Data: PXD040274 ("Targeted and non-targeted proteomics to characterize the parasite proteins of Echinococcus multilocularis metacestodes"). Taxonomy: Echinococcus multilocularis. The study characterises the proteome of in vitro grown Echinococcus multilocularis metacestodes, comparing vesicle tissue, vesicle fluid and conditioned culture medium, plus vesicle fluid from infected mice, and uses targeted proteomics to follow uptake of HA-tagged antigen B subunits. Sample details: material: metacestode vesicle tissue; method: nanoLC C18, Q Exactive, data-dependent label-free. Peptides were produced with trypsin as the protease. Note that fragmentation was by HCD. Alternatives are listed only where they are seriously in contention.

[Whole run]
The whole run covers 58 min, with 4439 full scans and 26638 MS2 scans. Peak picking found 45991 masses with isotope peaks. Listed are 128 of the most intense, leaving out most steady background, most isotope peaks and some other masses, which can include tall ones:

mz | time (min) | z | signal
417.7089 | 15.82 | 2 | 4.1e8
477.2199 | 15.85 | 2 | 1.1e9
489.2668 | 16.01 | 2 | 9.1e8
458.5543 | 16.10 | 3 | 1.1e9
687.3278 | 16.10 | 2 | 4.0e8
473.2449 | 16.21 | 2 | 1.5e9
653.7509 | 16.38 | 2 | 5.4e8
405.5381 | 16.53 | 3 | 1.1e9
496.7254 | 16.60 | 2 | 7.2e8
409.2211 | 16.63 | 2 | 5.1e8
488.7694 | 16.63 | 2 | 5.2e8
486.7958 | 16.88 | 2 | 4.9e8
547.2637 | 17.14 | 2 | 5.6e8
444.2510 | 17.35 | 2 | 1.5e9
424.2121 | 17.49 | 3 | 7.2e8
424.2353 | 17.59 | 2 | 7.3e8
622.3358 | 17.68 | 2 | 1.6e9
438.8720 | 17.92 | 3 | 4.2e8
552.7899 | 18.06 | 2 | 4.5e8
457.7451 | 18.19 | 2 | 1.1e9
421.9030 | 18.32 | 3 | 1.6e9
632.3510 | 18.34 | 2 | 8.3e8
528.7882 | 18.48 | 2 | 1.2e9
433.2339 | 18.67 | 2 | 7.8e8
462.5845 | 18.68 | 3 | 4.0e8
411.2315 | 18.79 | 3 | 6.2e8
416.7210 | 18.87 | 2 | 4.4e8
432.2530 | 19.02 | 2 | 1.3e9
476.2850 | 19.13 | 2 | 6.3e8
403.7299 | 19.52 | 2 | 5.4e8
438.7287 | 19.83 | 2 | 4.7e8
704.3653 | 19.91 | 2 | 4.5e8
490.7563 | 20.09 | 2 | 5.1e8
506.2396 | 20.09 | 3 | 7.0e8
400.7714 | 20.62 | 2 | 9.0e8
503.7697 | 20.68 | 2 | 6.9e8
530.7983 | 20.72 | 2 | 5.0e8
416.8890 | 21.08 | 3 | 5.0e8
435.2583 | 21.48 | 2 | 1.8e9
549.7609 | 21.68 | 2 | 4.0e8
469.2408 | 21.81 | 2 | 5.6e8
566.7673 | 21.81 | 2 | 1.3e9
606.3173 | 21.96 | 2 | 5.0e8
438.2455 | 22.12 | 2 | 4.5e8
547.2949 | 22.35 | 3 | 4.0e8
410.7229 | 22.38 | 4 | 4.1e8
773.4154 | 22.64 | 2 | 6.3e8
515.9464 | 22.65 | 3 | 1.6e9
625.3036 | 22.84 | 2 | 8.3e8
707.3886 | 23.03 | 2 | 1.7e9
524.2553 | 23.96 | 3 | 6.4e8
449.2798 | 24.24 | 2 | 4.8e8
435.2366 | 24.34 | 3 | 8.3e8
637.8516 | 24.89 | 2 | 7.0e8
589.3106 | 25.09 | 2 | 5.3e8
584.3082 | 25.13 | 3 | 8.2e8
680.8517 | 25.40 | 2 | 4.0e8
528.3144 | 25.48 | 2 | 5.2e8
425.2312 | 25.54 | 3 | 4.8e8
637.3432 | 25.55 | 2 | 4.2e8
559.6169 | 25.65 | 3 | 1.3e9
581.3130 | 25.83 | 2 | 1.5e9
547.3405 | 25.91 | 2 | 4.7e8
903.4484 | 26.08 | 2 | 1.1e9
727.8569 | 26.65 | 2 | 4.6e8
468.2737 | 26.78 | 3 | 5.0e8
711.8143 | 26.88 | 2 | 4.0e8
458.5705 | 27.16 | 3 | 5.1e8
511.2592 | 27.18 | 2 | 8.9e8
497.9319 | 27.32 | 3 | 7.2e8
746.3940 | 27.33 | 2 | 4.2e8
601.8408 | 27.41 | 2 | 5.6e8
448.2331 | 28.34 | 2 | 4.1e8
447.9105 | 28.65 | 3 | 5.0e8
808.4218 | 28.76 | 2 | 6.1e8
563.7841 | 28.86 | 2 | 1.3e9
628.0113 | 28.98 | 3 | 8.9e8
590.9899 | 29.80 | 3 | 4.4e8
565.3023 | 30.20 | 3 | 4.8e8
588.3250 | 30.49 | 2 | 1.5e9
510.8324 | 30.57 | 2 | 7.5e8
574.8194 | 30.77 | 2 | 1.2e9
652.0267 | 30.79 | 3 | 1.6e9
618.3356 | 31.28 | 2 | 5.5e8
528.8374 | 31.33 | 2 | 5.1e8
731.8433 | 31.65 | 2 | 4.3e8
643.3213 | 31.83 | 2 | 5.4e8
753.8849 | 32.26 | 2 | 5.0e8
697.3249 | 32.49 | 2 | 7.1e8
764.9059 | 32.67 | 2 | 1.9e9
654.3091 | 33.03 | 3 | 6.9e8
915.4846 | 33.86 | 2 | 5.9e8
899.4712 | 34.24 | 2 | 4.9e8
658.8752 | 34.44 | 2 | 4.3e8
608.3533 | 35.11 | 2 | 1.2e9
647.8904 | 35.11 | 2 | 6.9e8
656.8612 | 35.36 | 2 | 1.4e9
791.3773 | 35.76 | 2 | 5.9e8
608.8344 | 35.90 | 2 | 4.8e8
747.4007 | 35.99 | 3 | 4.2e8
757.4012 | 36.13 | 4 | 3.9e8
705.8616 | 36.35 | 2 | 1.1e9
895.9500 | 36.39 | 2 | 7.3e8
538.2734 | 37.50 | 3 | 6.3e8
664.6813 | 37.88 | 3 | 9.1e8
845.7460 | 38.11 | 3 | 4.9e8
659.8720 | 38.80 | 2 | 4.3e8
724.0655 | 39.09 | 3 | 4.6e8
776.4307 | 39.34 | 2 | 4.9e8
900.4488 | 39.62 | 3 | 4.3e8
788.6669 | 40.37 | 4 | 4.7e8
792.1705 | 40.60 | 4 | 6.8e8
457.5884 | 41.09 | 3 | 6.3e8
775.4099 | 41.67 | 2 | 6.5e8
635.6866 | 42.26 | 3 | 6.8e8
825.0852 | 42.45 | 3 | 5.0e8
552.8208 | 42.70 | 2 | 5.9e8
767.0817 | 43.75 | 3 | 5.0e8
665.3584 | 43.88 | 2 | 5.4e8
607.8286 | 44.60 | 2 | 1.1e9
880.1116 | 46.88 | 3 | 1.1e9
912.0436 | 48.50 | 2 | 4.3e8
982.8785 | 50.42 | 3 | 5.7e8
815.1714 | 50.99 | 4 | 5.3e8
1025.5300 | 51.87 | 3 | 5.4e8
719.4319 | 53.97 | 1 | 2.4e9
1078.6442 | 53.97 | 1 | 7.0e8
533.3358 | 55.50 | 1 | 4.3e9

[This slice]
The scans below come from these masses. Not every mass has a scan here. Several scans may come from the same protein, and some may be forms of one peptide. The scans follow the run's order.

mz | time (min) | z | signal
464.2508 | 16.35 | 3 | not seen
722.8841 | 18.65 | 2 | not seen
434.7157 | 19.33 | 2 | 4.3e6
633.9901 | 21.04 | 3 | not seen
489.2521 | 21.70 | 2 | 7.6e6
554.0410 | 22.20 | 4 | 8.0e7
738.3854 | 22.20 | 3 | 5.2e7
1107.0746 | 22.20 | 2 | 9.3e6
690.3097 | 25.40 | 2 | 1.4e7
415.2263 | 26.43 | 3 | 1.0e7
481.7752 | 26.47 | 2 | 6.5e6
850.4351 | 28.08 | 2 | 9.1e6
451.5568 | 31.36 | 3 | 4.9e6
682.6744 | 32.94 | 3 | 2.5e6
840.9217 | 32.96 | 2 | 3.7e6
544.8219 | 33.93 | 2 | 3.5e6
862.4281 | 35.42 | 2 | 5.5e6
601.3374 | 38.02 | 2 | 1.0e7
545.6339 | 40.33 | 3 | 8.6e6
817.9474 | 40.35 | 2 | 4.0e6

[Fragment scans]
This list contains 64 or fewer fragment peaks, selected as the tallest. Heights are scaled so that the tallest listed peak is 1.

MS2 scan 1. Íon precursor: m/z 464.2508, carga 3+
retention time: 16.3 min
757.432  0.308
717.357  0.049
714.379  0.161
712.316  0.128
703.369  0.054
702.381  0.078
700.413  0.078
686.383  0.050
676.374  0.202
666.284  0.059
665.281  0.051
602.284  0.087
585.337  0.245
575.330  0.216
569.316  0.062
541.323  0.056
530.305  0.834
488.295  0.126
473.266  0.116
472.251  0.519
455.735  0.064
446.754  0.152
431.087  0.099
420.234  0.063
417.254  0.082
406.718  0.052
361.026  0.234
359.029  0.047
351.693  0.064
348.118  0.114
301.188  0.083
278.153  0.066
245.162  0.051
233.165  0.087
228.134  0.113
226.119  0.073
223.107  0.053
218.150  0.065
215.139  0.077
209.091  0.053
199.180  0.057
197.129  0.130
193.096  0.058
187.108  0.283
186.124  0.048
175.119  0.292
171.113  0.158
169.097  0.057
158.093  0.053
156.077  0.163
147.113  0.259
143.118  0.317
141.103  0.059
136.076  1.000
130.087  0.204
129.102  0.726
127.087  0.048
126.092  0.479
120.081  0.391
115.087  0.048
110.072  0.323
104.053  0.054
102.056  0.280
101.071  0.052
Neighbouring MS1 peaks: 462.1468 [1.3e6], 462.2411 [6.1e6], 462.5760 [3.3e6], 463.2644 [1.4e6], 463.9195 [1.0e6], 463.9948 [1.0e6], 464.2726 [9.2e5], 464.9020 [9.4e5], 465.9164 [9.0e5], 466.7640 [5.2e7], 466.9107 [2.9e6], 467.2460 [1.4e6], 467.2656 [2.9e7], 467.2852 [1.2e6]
Fragment assignments: 175.12 (y1 +R), 417.25 (y3 +NK), 488.30 (y4 +A), 575.33 (y5 +S), 676.37 (y6 +T), 472.25 (b4), 585.34 (b5 +L), 714.38 (b6 +E), 158.09 (y1-NH3), 127.09 (b2-NH3(2+)), 686.38 (a6), 102.06 (Imm-E)
Interpretation: RLSDLETSANKR isolated at M+1
P(correct): 90%
Next best: nothing close
From: Nonmuscle myosin II heavy chain (EmuJ_000250300, A0A087W258)

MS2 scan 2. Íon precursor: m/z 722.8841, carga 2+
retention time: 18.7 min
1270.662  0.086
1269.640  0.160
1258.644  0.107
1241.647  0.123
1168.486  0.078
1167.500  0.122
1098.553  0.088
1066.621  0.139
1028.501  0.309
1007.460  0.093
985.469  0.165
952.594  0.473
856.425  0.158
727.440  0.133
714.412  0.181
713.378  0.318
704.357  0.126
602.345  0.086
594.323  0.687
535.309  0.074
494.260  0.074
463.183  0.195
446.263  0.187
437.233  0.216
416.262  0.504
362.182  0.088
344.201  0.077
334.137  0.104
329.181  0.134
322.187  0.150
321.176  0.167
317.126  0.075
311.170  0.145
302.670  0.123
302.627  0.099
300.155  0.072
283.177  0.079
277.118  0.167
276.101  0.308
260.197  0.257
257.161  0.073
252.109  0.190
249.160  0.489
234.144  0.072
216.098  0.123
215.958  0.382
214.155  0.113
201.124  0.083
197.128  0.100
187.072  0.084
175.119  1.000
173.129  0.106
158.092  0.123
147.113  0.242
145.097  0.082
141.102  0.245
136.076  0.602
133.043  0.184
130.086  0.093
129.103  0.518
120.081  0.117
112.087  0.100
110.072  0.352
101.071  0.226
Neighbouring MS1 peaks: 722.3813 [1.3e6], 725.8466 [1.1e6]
Fragment assignments: 175.12 (y1 +R), 416.26 (y4 +AAV), 344.20 (y6(2+) +RD), 437.23 (y8(2+) +GE), 201.12 (b2 +IS), 329.18 (b3 +Q), 1028.50 (b9), 1269.64 (b12 +AAV), 158.09 (y1-NH3), 257.16 (y2-NH3), 856.43 (y8-NH3), 985.47 (y9-NH3), 1098.55 (y10-NH3), 311.17 (b3-H2O), 173.13 (a2), 1241.65 (a12), 713.38 (precursor-H2O(2+)), 300.16 (int LEG), 101.07 (Imm-Q), 112.09 (Imm-R-NH3)
Interpretation: ISQLEGERDAAVR isolated at M+1
P(correct): 99%
Next best: nothing close
From: Nonmuscle myosin II heavy chain (EmuJ_000250300, A0A087W258)

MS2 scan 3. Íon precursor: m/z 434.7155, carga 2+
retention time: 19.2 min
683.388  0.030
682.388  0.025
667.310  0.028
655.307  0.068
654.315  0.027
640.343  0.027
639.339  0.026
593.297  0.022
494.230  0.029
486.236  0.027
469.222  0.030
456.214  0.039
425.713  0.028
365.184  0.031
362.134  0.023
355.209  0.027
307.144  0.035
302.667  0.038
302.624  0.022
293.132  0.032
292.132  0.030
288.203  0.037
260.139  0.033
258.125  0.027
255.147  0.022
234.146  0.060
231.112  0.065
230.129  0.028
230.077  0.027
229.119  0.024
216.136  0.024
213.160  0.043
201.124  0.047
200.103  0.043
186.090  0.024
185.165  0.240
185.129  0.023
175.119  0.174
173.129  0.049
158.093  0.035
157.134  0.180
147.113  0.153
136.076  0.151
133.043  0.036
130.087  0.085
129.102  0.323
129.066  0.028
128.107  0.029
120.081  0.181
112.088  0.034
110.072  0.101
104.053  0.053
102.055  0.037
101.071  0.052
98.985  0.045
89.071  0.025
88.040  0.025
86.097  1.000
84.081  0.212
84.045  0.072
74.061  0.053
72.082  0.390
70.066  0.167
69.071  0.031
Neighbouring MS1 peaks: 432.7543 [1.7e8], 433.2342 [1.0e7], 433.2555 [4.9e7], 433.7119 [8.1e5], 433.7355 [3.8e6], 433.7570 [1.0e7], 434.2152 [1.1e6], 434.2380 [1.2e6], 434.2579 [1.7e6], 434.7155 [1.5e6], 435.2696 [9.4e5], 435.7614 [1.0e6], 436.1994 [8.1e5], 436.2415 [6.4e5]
Fragment assignments: 147.11 (y1 +K), 234.15 (y2 +S), 365.18 (y3 +M), 494.23 (y4 +E), 593.30 (y5 +V), 129.10 (y1-H2O), 130.09 (y1-NH3), 216.14 (y2-H2O), 258.13 (b2-H2O), 486.24 (b4-H2O), 101.07 (a1), 425.71 (precursor-H2O(2+)), 72.08 (Imm-V), 84.05 (Imm-E-H2O), 84.08 (Imm-K-NH3), 102.06 (Imm-E), 104.05 (Imm-M), 120.08 (Imm-F)
Interpretation: QFVEMSK
P(correct): 99%
Next best: nothing close
From: Coatomer subunit delta (EmuJ_000345100, A0A068XZU5)

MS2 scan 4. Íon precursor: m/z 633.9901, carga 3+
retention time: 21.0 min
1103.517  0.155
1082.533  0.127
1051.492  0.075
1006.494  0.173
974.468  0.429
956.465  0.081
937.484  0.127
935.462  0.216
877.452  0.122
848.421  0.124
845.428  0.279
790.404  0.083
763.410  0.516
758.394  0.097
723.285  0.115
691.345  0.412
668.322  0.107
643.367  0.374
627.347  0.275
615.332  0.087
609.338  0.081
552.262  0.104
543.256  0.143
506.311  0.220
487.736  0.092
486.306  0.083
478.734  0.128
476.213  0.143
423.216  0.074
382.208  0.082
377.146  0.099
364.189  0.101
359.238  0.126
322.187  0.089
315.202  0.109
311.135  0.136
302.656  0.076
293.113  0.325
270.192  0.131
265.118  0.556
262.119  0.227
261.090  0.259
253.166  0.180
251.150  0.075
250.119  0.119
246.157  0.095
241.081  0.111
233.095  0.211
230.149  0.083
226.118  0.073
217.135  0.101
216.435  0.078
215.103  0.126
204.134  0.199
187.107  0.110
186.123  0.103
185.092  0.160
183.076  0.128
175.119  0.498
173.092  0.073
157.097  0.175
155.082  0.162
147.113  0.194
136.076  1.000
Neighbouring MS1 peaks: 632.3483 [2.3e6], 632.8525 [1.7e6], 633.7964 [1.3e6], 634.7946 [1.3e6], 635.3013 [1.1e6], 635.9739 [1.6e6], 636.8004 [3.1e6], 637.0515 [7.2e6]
Fragment assignments: 175.12 (y1 +R), 935.46 (y8-NH3)
Interpretation: LADPGKQHTFVETDSVR
P(correct): 60%
Next best: nothing close
From: Coatomer subunit delta (EmuJ_000345100, A0A068XZU5), if the peptide is right

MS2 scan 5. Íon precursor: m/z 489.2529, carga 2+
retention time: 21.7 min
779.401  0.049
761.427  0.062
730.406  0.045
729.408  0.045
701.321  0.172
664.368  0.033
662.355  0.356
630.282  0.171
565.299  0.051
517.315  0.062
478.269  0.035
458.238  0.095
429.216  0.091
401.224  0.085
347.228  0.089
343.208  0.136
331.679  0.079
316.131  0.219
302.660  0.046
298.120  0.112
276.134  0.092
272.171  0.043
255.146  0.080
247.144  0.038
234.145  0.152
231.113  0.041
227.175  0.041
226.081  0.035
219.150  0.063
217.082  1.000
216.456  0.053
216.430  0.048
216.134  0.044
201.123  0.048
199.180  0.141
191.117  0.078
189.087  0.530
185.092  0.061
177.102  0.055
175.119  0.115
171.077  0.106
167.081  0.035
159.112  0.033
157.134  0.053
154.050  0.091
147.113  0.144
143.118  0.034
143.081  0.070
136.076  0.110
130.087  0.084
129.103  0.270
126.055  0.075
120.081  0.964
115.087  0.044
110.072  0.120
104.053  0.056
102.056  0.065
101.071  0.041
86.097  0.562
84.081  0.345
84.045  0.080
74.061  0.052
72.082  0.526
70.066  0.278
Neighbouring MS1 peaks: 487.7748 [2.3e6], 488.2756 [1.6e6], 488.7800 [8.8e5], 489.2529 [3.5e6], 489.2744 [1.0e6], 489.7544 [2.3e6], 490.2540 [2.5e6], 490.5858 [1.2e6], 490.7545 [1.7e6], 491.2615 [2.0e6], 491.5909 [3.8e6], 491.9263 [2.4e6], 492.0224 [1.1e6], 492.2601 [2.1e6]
Fragment assignments: 147.11 (y1 +K), 234.15 (y2 +S), 347.23 (y3 +I), 478.27 (y4 +M), 565.30 (y5 +S), 662.36 (y6 +P), 331.68 (y6(2+)), 761.43 (y7 +V), 217.08 (b2 +SE), 129.10 (y1-H2O), 130.09 (y1-NH3), 216.13 (y2-H2O), 189.09 (a2), 167.08 (int PS-H2O), 185.09 (int PS), 201.12 (int IS), 298.12 (int PSM-H2O), 316.13 (int PSM), 429.22 (int PSMI), 70.07 (Imm-P), 72.08 (Imm-V), 84.05 (Imm-E-H2O), 84.08 (Imm-K-NH3), 86.10 (Imm-L/I), 102.06 (Imm-E), 104.05 (Imm-M)
Interpretation: SEVPSMISK
P(correct): 99%
Next best: nothing close
From: Coatomer subunit delta (EmuJ_000345100, A0A068XZU5)

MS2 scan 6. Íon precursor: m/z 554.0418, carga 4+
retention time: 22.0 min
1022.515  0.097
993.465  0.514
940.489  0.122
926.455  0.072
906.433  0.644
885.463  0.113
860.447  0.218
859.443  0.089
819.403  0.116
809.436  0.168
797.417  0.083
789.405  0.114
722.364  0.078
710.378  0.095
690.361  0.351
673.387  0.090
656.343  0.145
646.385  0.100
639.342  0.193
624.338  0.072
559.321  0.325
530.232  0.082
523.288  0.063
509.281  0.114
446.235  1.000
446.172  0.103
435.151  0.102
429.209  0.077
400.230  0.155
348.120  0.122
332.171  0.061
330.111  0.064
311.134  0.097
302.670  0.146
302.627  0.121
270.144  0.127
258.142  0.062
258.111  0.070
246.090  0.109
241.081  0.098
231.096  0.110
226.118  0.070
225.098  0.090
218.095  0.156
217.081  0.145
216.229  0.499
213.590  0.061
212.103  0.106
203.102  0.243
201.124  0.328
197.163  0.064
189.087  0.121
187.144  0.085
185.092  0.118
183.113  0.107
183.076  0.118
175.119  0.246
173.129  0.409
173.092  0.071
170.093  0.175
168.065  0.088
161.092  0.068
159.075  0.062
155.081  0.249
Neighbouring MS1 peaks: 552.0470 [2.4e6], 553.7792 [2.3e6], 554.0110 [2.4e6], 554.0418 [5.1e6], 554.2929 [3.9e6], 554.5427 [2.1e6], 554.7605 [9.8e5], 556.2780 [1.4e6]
Fragment assignments: 523.29 (y4), 624.34 (y5 +T), 509.28 (b5), 656.34 (b6 +F), 885.46 (b8 +QT), 1022.52 (b9 +H), 258.14 (y2-NH3), 722.36 (b13-H2O(2+))
Interpretation: RPPASFQTHPNIDKTTFQK
P(correct): 90%
Next best: nothing close
From: Coatomer subunit delta (EmuJ_000345100, A0A068XZU5)
Another precursor seems to contribute: ISSEMIPSSR, 2+, precursor 553.78. Ions: 175.12 (y1), 201.12 (b2), 446.24 (y4), 559.32 (y5), 690.36 (y6), 819.40 (y7), 906.43 (y8), 993.47 (y9)

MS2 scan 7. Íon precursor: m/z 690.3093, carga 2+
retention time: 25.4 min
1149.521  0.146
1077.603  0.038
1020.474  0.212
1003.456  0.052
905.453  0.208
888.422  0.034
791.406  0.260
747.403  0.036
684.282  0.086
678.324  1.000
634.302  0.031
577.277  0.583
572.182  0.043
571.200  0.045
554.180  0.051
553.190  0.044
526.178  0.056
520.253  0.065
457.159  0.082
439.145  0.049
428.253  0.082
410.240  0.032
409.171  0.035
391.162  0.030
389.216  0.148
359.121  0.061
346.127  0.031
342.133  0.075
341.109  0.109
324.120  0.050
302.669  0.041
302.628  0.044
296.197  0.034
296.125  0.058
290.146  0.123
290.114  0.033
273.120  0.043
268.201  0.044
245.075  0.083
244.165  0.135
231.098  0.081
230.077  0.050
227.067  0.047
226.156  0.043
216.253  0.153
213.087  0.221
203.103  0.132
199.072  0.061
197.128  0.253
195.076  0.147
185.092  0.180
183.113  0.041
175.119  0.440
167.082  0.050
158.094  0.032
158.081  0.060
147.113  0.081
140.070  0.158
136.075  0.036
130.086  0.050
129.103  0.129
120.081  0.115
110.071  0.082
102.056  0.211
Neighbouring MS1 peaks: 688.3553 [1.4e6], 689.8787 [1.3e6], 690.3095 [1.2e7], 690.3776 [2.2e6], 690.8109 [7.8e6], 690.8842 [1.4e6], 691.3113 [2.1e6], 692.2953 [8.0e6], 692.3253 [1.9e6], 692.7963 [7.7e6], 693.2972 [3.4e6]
Fragment assignments: 175.12 (y1 +R), 290.15 (y2 +D), 389.22 (y3 +V), 520.25 (y4 +M), 577.28 (y5 +G), 678.32 (y6 +T), 791.41 (y7 +L), 905.45 (y8 +N), 1020.47 (y9 +D), 1149.52 (y10 +E), 231.10 (b2 +ET), 158.09 (y1-NH3), 273.12 (y2-NH3), 888.42 (y8-NH3), 1003.46 (y9-NH3), 213.09 (b2-H2O), 342.13 (b3-H2O), 457.16 (b4-H2O), 571.20 (b5-H2O), 572.18 (b5-NH3), 684.28 (b6-H2O), 102.06 (a1), 203.10 (a2), 227.07 (int ED-H2O), 230.08 (int DN), 245.08 (int ED), 341.11 (int EDN-H2O), 346.13 (int TED), 359.12 (int EDN)
Interpretation: ETEDNLTGMVDR
P(correct): 99%
Next best: nothing close
From: Nonmuscle myosin II heavy chain (EmuJ_000250300, A0A087W258)

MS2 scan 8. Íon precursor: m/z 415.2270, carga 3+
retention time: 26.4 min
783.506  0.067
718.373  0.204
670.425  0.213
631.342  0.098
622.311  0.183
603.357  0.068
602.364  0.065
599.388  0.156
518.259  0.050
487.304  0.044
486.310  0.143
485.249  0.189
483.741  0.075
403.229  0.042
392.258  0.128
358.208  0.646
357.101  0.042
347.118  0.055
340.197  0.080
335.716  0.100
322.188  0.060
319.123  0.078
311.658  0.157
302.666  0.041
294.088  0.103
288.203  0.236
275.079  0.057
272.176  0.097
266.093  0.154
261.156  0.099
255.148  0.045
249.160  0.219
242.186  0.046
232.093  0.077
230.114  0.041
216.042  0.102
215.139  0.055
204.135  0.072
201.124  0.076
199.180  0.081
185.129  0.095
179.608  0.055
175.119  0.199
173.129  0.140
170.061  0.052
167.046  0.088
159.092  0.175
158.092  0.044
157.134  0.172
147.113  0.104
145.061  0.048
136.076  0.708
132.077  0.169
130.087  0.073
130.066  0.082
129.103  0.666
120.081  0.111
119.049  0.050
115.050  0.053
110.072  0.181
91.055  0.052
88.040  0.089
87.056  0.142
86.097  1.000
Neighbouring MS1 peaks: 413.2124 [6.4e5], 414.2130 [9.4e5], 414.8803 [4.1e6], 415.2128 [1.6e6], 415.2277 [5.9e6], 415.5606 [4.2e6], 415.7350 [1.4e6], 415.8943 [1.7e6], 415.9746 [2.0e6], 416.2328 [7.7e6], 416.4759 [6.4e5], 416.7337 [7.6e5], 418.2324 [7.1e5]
Fragment assignments: 147.11 (y1 +K), 204.14 (y2 +G), 261.16 (y3 +G), 358.21 (y4 +P), 179.61 (y4(2+)), 599.39 (y6 +IK), 670.43 (y7 +A), 335.72 (y7(2+)), 783.51 (y8 +L), 392.26 (y8(2+)), 275.08 (b2 +NC[Carbamidomethyl]), 129.10 (y1-H2O), 130.09 (y1-NH3), 340.20 (y4-H2O), 87.06 (a1), 86.10 (Imm-L/I), 159.09 (Imm-W)
Interpretation: NC[Carbamidomethyl]WLAIKPGGK
P(correct): 99%
Next best: nothing close
From: Coatomer subunit delta (EmuJ_000345100, A0A068XZU5)

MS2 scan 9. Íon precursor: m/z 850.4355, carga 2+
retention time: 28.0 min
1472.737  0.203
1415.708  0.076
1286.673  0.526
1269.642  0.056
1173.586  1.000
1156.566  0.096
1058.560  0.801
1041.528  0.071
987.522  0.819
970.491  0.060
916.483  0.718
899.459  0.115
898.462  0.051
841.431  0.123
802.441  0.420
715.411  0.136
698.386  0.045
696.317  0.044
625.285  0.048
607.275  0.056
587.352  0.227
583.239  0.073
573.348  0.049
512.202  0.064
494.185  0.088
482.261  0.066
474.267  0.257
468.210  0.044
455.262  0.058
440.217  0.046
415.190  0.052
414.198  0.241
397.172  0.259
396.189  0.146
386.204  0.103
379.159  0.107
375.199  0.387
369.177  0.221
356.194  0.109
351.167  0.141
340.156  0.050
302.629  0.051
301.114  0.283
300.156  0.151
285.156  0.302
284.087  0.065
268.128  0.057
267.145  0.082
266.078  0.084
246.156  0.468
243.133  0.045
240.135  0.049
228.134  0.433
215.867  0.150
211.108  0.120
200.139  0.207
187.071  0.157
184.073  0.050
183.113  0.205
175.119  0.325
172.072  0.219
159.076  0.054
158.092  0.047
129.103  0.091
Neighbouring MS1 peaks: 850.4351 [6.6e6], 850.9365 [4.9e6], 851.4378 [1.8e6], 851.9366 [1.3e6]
Fragment assignments: 175.12 (y1 +R), 246.16 (y2 +A), 375.20 (y3 +E), 474.27 (y4 +V), 587.35 (y5 +L), 715.41 (y6 +Q), 802.44 (y7 +S), 916.48 (y8 +N), 987.52 (y9 +A), 1058.56 (y10 +A), 1173.59 (y11 +D), 1286.67 (y12 +L), 1415.71 (y13 +E), 1472.74 (y14 +G), 228.13 (b2 +LN), 285.16 (b3 +G), 414.20 (b4 +E), 158.09 (y1-NH3), 698.39 (y6-NH3), 899.46 (y8-NH3), 970.49 (y9-NH3), 1041.53 (y10-NH3), 1156.57 (y11-NH3), 1269.64 (y12-NH3), 211.11 (b2-NH3), 267.15 (b3-H2O), 268.13 (b3-NH3), 396.19 (b4-H2O), 397.17 (b4-NH3), 625.29 (b6-NH3), 696.32 (b7-NH3), 200.14 (a2), 386.20 (a4), 841.43 (precursor-H2O(2+)), 159.08 (int GE-CO), 172.07 (int NG), 187.07 (int GE), 243.13 (int EL), 300.16 (int GEL), 301.11 (int NGE)
Interpretation: LNGELDAANSQLVEAR
P(correct): 99%
Next best: nothing close
From: Nonmuscle myosin II heavy chain (EmuJ_000250300, A0A087W258)

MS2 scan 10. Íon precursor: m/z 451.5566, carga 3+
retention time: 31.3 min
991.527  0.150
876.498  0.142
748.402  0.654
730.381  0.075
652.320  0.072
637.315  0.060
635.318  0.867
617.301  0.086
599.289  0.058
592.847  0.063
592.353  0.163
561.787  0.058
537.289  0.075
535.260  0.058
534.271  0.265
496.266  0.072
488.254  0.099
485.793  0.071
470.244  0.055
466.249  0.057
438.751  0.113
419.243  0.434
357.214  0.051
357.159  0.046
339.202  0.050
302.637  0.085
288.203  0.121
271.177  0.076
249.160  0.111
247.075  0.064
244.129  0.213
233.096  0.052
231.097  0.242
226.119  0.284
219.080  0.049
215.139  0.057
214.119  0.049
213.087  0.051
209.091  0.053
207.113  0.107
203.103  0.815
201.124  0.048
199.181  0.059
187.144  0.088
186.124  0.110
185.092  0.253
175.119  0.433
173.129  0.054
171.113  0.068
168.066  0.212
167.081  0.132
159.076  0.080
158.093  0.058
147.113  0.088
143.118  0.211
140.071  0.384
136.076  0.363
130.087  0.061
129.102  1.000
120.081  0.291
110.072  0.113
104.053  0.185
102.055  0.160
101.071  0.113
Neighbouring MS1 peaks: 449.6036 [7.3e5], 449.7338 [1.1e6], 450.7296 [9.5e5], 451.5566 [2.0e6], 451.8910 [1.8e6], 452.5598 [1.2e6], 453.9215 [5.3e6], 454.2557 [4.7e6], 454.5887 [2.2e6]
Fragment assignments: 175.12 (y1 +R), 288.20 (y2 +I), 419.24 (y3 +M), 534.27 (y4 +D), 635.32 (y5 +T), 748.40 (y6 +L), 876.50 (y7 +K), 438.75 (y7(2+)), 991.53 (y8 +D), 496.27 (y8(2+)), 561.79 (y9(2+) +M), 231.10 (b2 +TE), 158.09 (y1-NH3), 271.18 (y2-NH3), 213.09 (b2-H2O), 203.10 (a2), 187.14 (int LT-CO), 215.14 (int LT), 219.08 (int MD-CO), 244.13 (int DK), 247.08 (int MD), 357.21 (int DKL), 488.25 (int MDKL), 102.06 (Imm-E), 104.05 (Imm-M)
Interpretation: TEMDKLTDMIR
P(correct): 99%
Next best: nothing close
From: Coatomer subunit delta (EmuJ_000345100, A0A068XZU5)

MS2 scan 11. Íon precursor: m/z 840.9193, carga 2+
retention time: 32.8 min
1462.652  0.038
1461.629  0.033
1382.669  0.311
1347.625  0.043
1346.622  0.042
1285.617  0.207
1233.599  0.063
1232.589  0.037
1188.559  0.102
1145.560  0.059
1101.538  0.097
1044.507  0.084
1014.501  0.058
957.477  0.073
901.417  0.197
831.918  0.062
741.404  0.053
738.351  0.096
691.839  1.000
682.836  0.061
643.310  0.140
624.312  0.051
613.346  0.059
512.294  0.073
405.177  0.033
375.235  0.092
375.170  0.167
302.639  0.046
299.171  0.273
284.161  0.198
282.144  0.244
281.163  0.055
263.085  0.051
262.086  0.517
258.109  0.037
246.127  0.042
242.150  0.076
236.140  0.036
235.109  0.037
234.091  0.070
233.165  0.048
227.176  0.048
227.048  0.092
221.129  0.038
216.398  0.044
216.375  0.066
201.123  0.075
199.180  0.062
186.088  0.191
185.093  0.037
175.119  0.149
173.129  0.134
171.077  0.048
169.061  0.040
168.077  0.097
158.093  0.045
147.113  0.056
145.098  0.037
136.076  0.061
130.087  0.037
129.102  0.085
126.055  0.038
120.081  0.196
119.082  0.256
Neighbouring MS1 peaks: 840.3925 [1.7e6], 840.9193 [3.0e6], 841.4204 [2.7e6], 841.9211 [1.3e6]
Fragment assignments: 175.12 (y1 +R), 624.31 (y6), 738.35 (y7 +N), 901.42 (y8 +Y), 1014.50 (y9 +I), 1101.54 (y10 +S), 1188.56 (y11 +S), 1285.62 (y12 +P), 643.31 (y12(2+)), 1382.67 (y13 +P), 691.84 (y13(2+)), 186.09 (b2 +QG), 299.17 (b3 +L), 682.84 (y13-H2O(2+)), 168.08 (b2-H2O), 169.06 (b2-NH3), 281.16 (b3-H2O), 282.14 (b3-NH3), 158.09 (a2), 831.92 (precursor-H2O(2+)), 173.13 (int SI-CO), 185.09 (int PS), 201.12 (int SI), 235.11 (int SF), 120.08 (Imm-F), 136.08 (Imm-Y)
Interpretation: QGLPPSSIYNSFSGAR
P(correct): 99%
Next best: nothing close
From: Coatomer subunit delta (EmuJ_000345100, A0A068XZU5)
Another precursor seems to contribute: TC[Carbamidomethyl]IIFSSTFDNSTSSEQTHSLR, 3+, precursor 840.06. Ions: 262.09 (b2), 375.17 (b3), 375.24 (y3), 512.29 (y4), 613.35 (y5), 741.40 (y6), 957.48 (y8), 1044.51 (y9), 1145.56 (y10), 1232.59 (y11), 1346.62 (y12)

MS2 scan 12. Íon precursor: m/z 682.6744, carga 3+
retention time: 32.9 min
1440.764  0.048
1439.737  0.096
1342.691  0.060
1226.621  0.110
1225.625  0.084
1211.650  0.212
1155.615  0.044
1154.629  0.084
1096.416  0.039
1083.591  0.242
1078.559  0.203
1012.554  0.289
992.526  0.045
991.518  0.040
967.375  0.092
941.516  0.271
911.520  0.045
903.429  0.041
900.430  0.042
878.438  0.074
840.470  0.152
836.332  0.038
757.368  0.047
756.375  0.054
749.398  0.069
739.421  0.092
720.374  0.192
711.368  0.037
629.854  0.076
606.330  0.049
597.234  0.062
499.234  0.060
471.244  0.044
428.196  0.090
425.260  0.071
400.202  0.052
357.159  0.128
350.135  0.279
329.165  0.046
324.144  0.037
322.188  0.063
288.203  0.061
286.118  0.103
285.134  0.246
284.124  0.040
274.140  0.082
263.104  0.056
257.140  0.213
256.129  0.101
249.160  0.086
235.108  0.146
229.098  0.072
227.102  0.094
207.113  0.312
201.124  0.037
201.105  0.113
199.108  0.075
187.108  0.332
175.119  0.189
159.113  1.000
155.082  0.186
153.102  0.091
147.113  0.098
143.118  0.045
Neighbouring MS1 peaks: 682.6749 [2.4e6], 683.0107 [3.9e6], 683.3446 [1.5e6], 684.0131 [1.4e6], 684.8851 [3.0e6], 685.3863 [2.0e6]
Fragment assignments: 175.12 (y1 +R), 288.20 (y2 +I), 425.26 (y3 +H), 739.42 (y6 +SNL), 840.47 (y7 +T), 941.52 (y8 +T), 1012.55 (y9 +A), 1083.59 (y10 +A), 1154.63 (y11 +A), 1211.65 (y12 +G), 606.33 (y12(2+)), 1342.69 (y13 +M), 1439.74 (y14 +P), 720.37 (y14(2+)), 187.11 (b2 +SV), 274.14 (b3 +S), 711.37 (y14-H2O(2+)), 256.13 (b3-H2O), 159.11 (a2), 201.11 (int PM-CO), 207.11 (int SF-CO), 229.10 (int PM), 235.11 (int SF), 263.10 (int FD), 284.12 (int DAP), 350.14 (int SFD), 357.16 (int APMG), 428.20 (int PMGAA), 499.23 (int PMGAAA)
Interpretation: SVSFDAPMGAAATTSNLHIR
P(correct): 99%
Next best: nothing close
From: Coatomer subunit delta (EmuJ_000345100, A0A068XZU5)

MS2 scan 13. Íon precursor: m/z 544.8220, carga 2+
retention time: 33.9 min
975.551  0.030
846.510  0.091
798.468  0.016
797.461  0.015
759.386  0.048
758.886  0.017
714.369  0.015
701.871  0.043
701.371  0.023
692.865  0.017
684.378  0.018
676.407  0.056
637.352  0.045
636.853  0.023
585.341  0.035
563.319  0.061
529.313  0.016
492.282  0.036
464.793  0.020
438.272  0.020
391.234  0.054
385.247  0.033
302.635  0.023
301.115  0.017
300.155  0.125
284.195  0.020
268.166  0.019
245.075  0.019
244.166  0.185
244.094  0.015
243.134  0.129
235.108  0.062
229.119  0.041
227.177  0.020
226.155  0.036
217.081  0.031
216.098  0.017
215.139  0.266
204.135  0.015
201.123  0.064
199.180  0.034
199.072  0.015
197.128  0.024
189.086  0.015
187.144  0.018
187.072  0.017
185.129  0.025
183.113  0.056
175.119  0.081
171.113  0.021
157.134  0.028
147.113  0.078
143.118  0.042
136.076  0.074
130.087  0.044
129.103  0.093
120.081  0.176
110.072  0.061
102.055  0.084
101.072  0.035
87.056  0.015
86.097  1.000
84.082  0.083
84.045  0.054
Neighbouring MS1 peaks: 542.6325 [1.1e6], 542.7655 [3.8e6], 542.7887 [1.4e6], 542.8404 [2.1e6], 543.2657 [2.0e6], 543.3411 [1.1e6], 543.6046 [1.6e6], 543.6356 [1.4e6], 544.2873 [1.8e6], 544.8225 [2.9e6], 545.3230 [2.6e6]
Fragment assignments: 147.11 (y1 +K), 244.17 (y2 +P), 391.23 (y3 +F), 492.28 (y4 +T), 563.32 (y5 +A), 676.41 (y6 +I), 846.51 (y8 +GL), 975.55 (y9 +E), 243.13 (b2 +IE), 300.16 (b3 +G), 129.10 (y1-H2O), 130.09 (y1-NH3), 226.16 (y2-H2O), 215.14 (a2), 143.12 (int GL-CO), 157.13 (int IA-CO), 171.11 (int GL), 185.13 (int IA), 187.07 (int EG), 199.18 (int LI-CO), 227.18 (int LI), 284.20 (int GLI), 84.05 (Imm-E-H2O), 84.08 (Imm-K-NH3), 86.10 (Imm-L/I), 102.06 (Imm-E), 120.08 (Imm-F)
Interpretation: IEGLIATFPK
P(correct): 99%
Next best: nothing close
From: Coatomer subunit delta (EmuJ_000345100, A0A068XZU5)

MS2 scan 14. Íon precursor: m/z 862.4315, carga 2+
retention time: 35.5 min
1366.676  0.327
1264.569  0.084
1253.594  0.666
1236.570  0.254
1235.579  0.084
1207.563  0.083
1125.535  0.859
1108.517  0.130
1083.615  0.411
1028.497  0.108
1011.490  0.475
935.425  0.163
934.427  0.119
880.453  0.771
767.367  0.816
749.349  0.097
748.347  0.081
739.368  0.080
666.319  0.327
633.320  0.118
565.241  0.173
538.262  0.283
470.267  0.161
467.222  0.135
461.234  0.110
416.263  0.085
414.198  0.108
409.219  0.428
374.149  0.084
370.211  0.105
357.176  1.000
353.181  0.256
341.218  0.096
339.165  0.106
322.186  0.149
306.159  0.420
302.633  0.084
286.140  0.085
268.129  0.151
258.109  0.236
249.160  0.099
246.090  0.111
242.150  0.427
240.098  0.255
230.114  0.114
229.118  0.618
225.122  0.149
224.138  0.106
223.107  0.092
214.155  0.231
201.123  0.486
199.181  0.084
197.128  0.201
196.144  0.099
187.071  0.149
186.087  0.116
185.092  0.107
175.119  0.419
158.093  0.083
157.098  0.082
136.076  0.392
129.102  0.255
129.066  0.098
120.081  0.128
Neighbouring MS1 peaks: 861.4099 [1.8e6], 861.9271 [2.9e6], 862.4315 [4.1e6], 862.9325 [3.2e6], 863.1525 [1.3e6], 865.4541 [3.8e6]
Fragment assignments: 175.12 (y1 +R), 322.19 (y2 +F), 409.22 (y3 +S), 538.26 (y4 +E), 666.32 (y5 +Q), 767.37 (y6 +T), 880.45 (y7 +L), 1011.49 (y8 +M), 1125.54 (y9 +N), 1253.59 (y10 +Q), 1366.68 (y11 +L), 229.12 (b2 +VE), 357.18 (b3 +Q), 158.09 (y1-NH3), 1108.52 (y9-NH3), 1235.58 (y10-H2O), 1236.57 (y10-NH3), 339.17 (b3-H2O), 201.12 (a2), 214.16 (int QL-CO), 230.11 (int TQ), 240.10 (int EQ-H2O), 242.15 (int QL), 246.09 (int NM), 258.11 (int EQ), 370.21 (int QLQ), 374.15 (int QNM), 120.08 (Imm-F)
Interpretation: VEQLQNMLTQESFR isolated at M+1
P(correct): 99%
Next best: nothing close
From: Nonmuscle myosin II heavy chain (EmuJ_000250300, A0A087W258)

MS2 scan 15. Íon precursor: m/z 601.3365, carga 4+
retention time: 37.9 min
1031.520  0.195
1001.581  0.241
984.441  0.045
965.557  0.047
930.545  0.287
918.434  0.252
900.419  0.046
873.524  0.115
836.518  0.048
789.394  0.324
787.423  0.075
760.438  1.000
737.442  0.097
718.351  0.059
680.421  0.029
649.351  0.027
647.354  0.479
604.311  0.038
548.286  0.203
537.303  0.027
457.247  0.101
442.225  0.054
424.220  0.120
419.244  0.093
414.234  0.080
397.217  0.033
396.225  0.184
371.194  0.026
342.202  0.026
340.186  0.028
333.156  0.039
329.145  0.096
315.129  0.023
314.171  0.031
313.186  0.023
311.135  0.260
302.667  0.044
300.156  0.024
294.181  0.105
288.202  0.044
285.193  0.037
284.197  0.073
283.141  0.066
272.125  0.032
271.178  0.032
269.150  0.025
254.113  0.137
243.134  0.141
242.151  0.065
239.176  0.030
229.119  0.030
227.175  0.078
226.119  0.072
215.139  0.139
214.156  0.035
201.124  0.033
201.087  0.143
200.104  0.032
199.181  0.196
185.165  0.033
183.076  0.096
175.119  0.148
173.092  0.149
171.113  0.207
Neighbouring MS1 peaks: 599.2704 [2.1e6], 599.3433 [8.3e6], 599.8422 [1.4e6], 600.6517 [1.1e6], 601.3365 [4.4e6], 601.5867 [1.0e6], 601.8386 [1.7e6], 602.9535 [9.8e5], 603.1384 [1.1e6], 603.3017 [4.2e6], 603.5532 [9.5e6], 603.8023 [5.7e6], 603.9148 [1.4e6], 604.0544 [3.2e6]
Fragment assignments: 175.12 (y1 +R), 680.42 (y6), 737.44 (y7 +G), 836.52 (y8 +V), 965.56 (y9 +E), 760.44 (y15(2+)), 227.18 (b2 +LI), 199.18 (a2), 272.13 (int GVD), 313.19 (int IAQ), 329.15 (int DGGV), 342.20 (int DLL)
Interpretation: LIAQANRDGGVDLLEVGGVLHVR isolated at M+1
P(correct): 50%
Next best: LIAQAN[Deamidated]RDGGVDLLEVGGVLHVR [30%]; LIAQ[Deamidated]ANRDGGVDLLEVGGVLHVR [10%]
The extra dalton could be deamidation or an isotope peak.
From: Coatomer subunit delta (EmuJ_000345100, A0A068XZU5)

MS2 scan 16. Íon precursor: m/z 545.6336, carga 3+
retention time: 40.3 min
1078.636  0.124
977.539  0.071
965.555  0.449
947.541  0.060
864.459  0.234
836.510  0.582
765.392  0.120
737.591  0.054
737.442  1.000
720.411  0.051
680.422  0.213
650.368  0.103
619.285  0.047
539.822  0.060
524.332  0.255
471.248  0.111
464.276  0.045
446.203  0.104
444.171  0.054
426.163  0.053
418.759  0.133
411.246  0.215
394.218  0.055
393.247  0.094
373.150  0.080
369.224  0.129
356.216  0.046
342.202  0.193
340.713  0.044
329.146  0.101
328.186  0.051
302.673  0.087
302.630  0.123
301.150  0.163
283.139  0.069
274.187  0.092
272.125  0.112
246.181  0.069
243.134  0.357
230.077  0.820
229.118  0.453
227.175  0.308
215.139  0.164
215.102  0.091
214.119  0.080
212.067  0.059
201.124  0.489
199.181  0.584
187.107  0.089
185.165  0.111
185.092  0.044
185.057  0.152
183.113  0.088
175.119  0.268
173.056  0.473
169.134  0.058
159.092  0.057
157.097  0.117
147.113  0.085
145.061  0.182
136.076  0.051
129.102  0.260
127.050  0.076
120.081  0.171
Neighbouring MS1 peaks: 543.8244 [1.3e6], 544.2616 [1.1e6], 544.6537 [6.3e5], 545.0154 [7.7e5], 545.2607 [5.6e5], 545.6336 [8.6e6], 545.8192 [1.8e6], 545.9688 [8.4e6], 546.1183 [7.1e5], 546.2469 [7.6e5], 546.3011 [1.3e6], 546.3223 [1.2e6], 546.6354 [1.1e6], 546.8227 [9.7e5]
Fragment assignments: 175.12 (y1 +R), 274.19 (y2 +V), 411.25 (y3 +H), 524.33 (y4 +L), 680.42 (y6 +GV), 340.71 (y6(2+)), 737.44 (y7 +G), 369.22 (y7(2+)), 836.51 (y8 +V), 418.76 (y8(2+)), 965.56 (y9 +E), 1078.64 (y10 +L), 539.82 (y10(2+)), 173.06 (b2 +DG), 230.08 (b3 +G), 329.15 (b4 +V), 444.17 (b5 +D), 394.22 (y3-NH3), 720.41 (y7-NH3), 947.54 (y9-H2O), 212.07 (b3-H2O), 426.16 (b5-H2O), 145.06 (a2), 301.15 (a4), 129.10 (int GV-CO), 157.10 (int GV), 187.11 (int VD-CO), 199.18 (int LL-CO), 201.12 (int DL-CO), 214.12 (int GGV), 215.10 (int VD), 215.14 (int LE-CO), 227.18 (int LL), 229.12 (int DL), 243.13 (int LE), 272.13 (int GVD), 328.19 (int VDL), 342.20 (int DLL), 356.22 (int LLE), 471.25 (int DLLE)
Interpretation: DGGVDLLEVGGVLHVR
P(correct): 99%
Next best: nothing close
From: Coatomer subunit delta (EmuJ_000345100, A0A068XZU5)

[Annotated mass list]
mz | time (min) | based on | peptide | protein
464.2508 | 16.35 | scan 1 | RLSDLETSANKR isolated at M+1 | Nonmuscle myosin II heavy chain (A0A087W258)
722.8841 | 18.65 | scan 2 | ISQLEGERDAAVR isolated at M+1 | Nonmuscle myosin II heavy chain (A0A087W258)
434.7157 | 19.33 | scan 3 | QFVEMSK | Coatomer subunit delta (A0A068XZU5)
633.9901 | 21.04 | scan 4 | LADPGKQHTFVETDSVR (uncertain) | Coatomer subunit delta (A0A068XZU5), if the peptide is right
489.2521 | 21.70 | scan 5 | SEVPSMISK | Coatomer subunit delta (A0A068XZU5)
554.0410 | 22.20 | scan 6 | RPPASFQTHPNIDKTTFQK | Coatomer subunit delta (A0A068XZU5)
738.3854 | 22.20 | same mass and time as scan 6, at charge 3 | RPPASFQTHPNIDKTTFQK | Coatomer subunit delta (A0A068XZU5)
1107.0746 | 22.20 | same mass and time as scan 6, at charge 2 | RPPASFQTHPNIDKTTFQK | Coatomer subunit delta (A0A068XZU5)
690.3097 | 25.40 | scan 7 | ETEDNLTGMVDR | Nonmuscle myosin II heavy chain (A0A087W258)
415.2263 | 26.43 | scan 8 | NC[Carbamidomethyl]WLAIKPGGK | Coatomer subunit delta (A0A068XZU5)
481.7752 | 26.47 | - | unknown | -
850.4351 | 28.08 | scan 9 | LNGELDAANSQLVEAR | Nonmuscle myosin II heavy chain (A0A087W258)
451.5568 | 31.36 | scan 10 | TEMDKLTDMIR | Coatomer subunit delta (A0A068XZU5)
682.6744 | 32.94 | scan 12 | SVSFDAPMGAAATTSNLHIR | Coatomer subunit delta (A0A068XZU5)
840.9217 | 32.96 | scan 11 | QGLPPSSIYNSFSGAR | Coatomer subunit delta (A0A068XZU5)
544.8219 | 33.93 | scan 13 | IEGLIATFPK | Coatomer subunit delta (A0A068XZU5)
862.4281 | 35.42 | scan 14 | VEQLQNMLTQESFR isolated at M+1 | Nonmuscle myosin II heavy chain (A0A087W258)
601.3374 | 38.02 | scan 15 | LIAQANRDGGVDLLEVGGVLHVR isolated at M+1 (uncertain) | Coatomer subunit delta (A0A068XZU5)
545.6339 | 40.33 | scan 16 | DGGVDLLEVGGVLHVR | Coatomer subunit delta (A0A068XZU5)
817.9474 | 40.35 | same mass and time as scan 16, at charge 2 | DGGVDLLEVGGVLHVR | Coatomer subunit delta (A0A068XZU5)

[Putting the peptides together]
- Scans 1, 2, 7, 9 and 14: 5 peptides of Nonmuscle myosin II heavy chain (EmuJ_000250300, A0A087W258). These scans cover residues 430-443, 447-474, 811-823 and 884-895 of its 1109 residues.
- Scans 3, 5, 6, 8, 10, 11, 12, 13, 15 and 16: 10 peptides of Coatomer subunit delta (EmuJ_000345100, A0A068XZU5). These scans cover residues 46-52, 55-64, 202-217, 270-309, 314-336 and 361-390 of its 590 residues. Scan 4 may belong here too.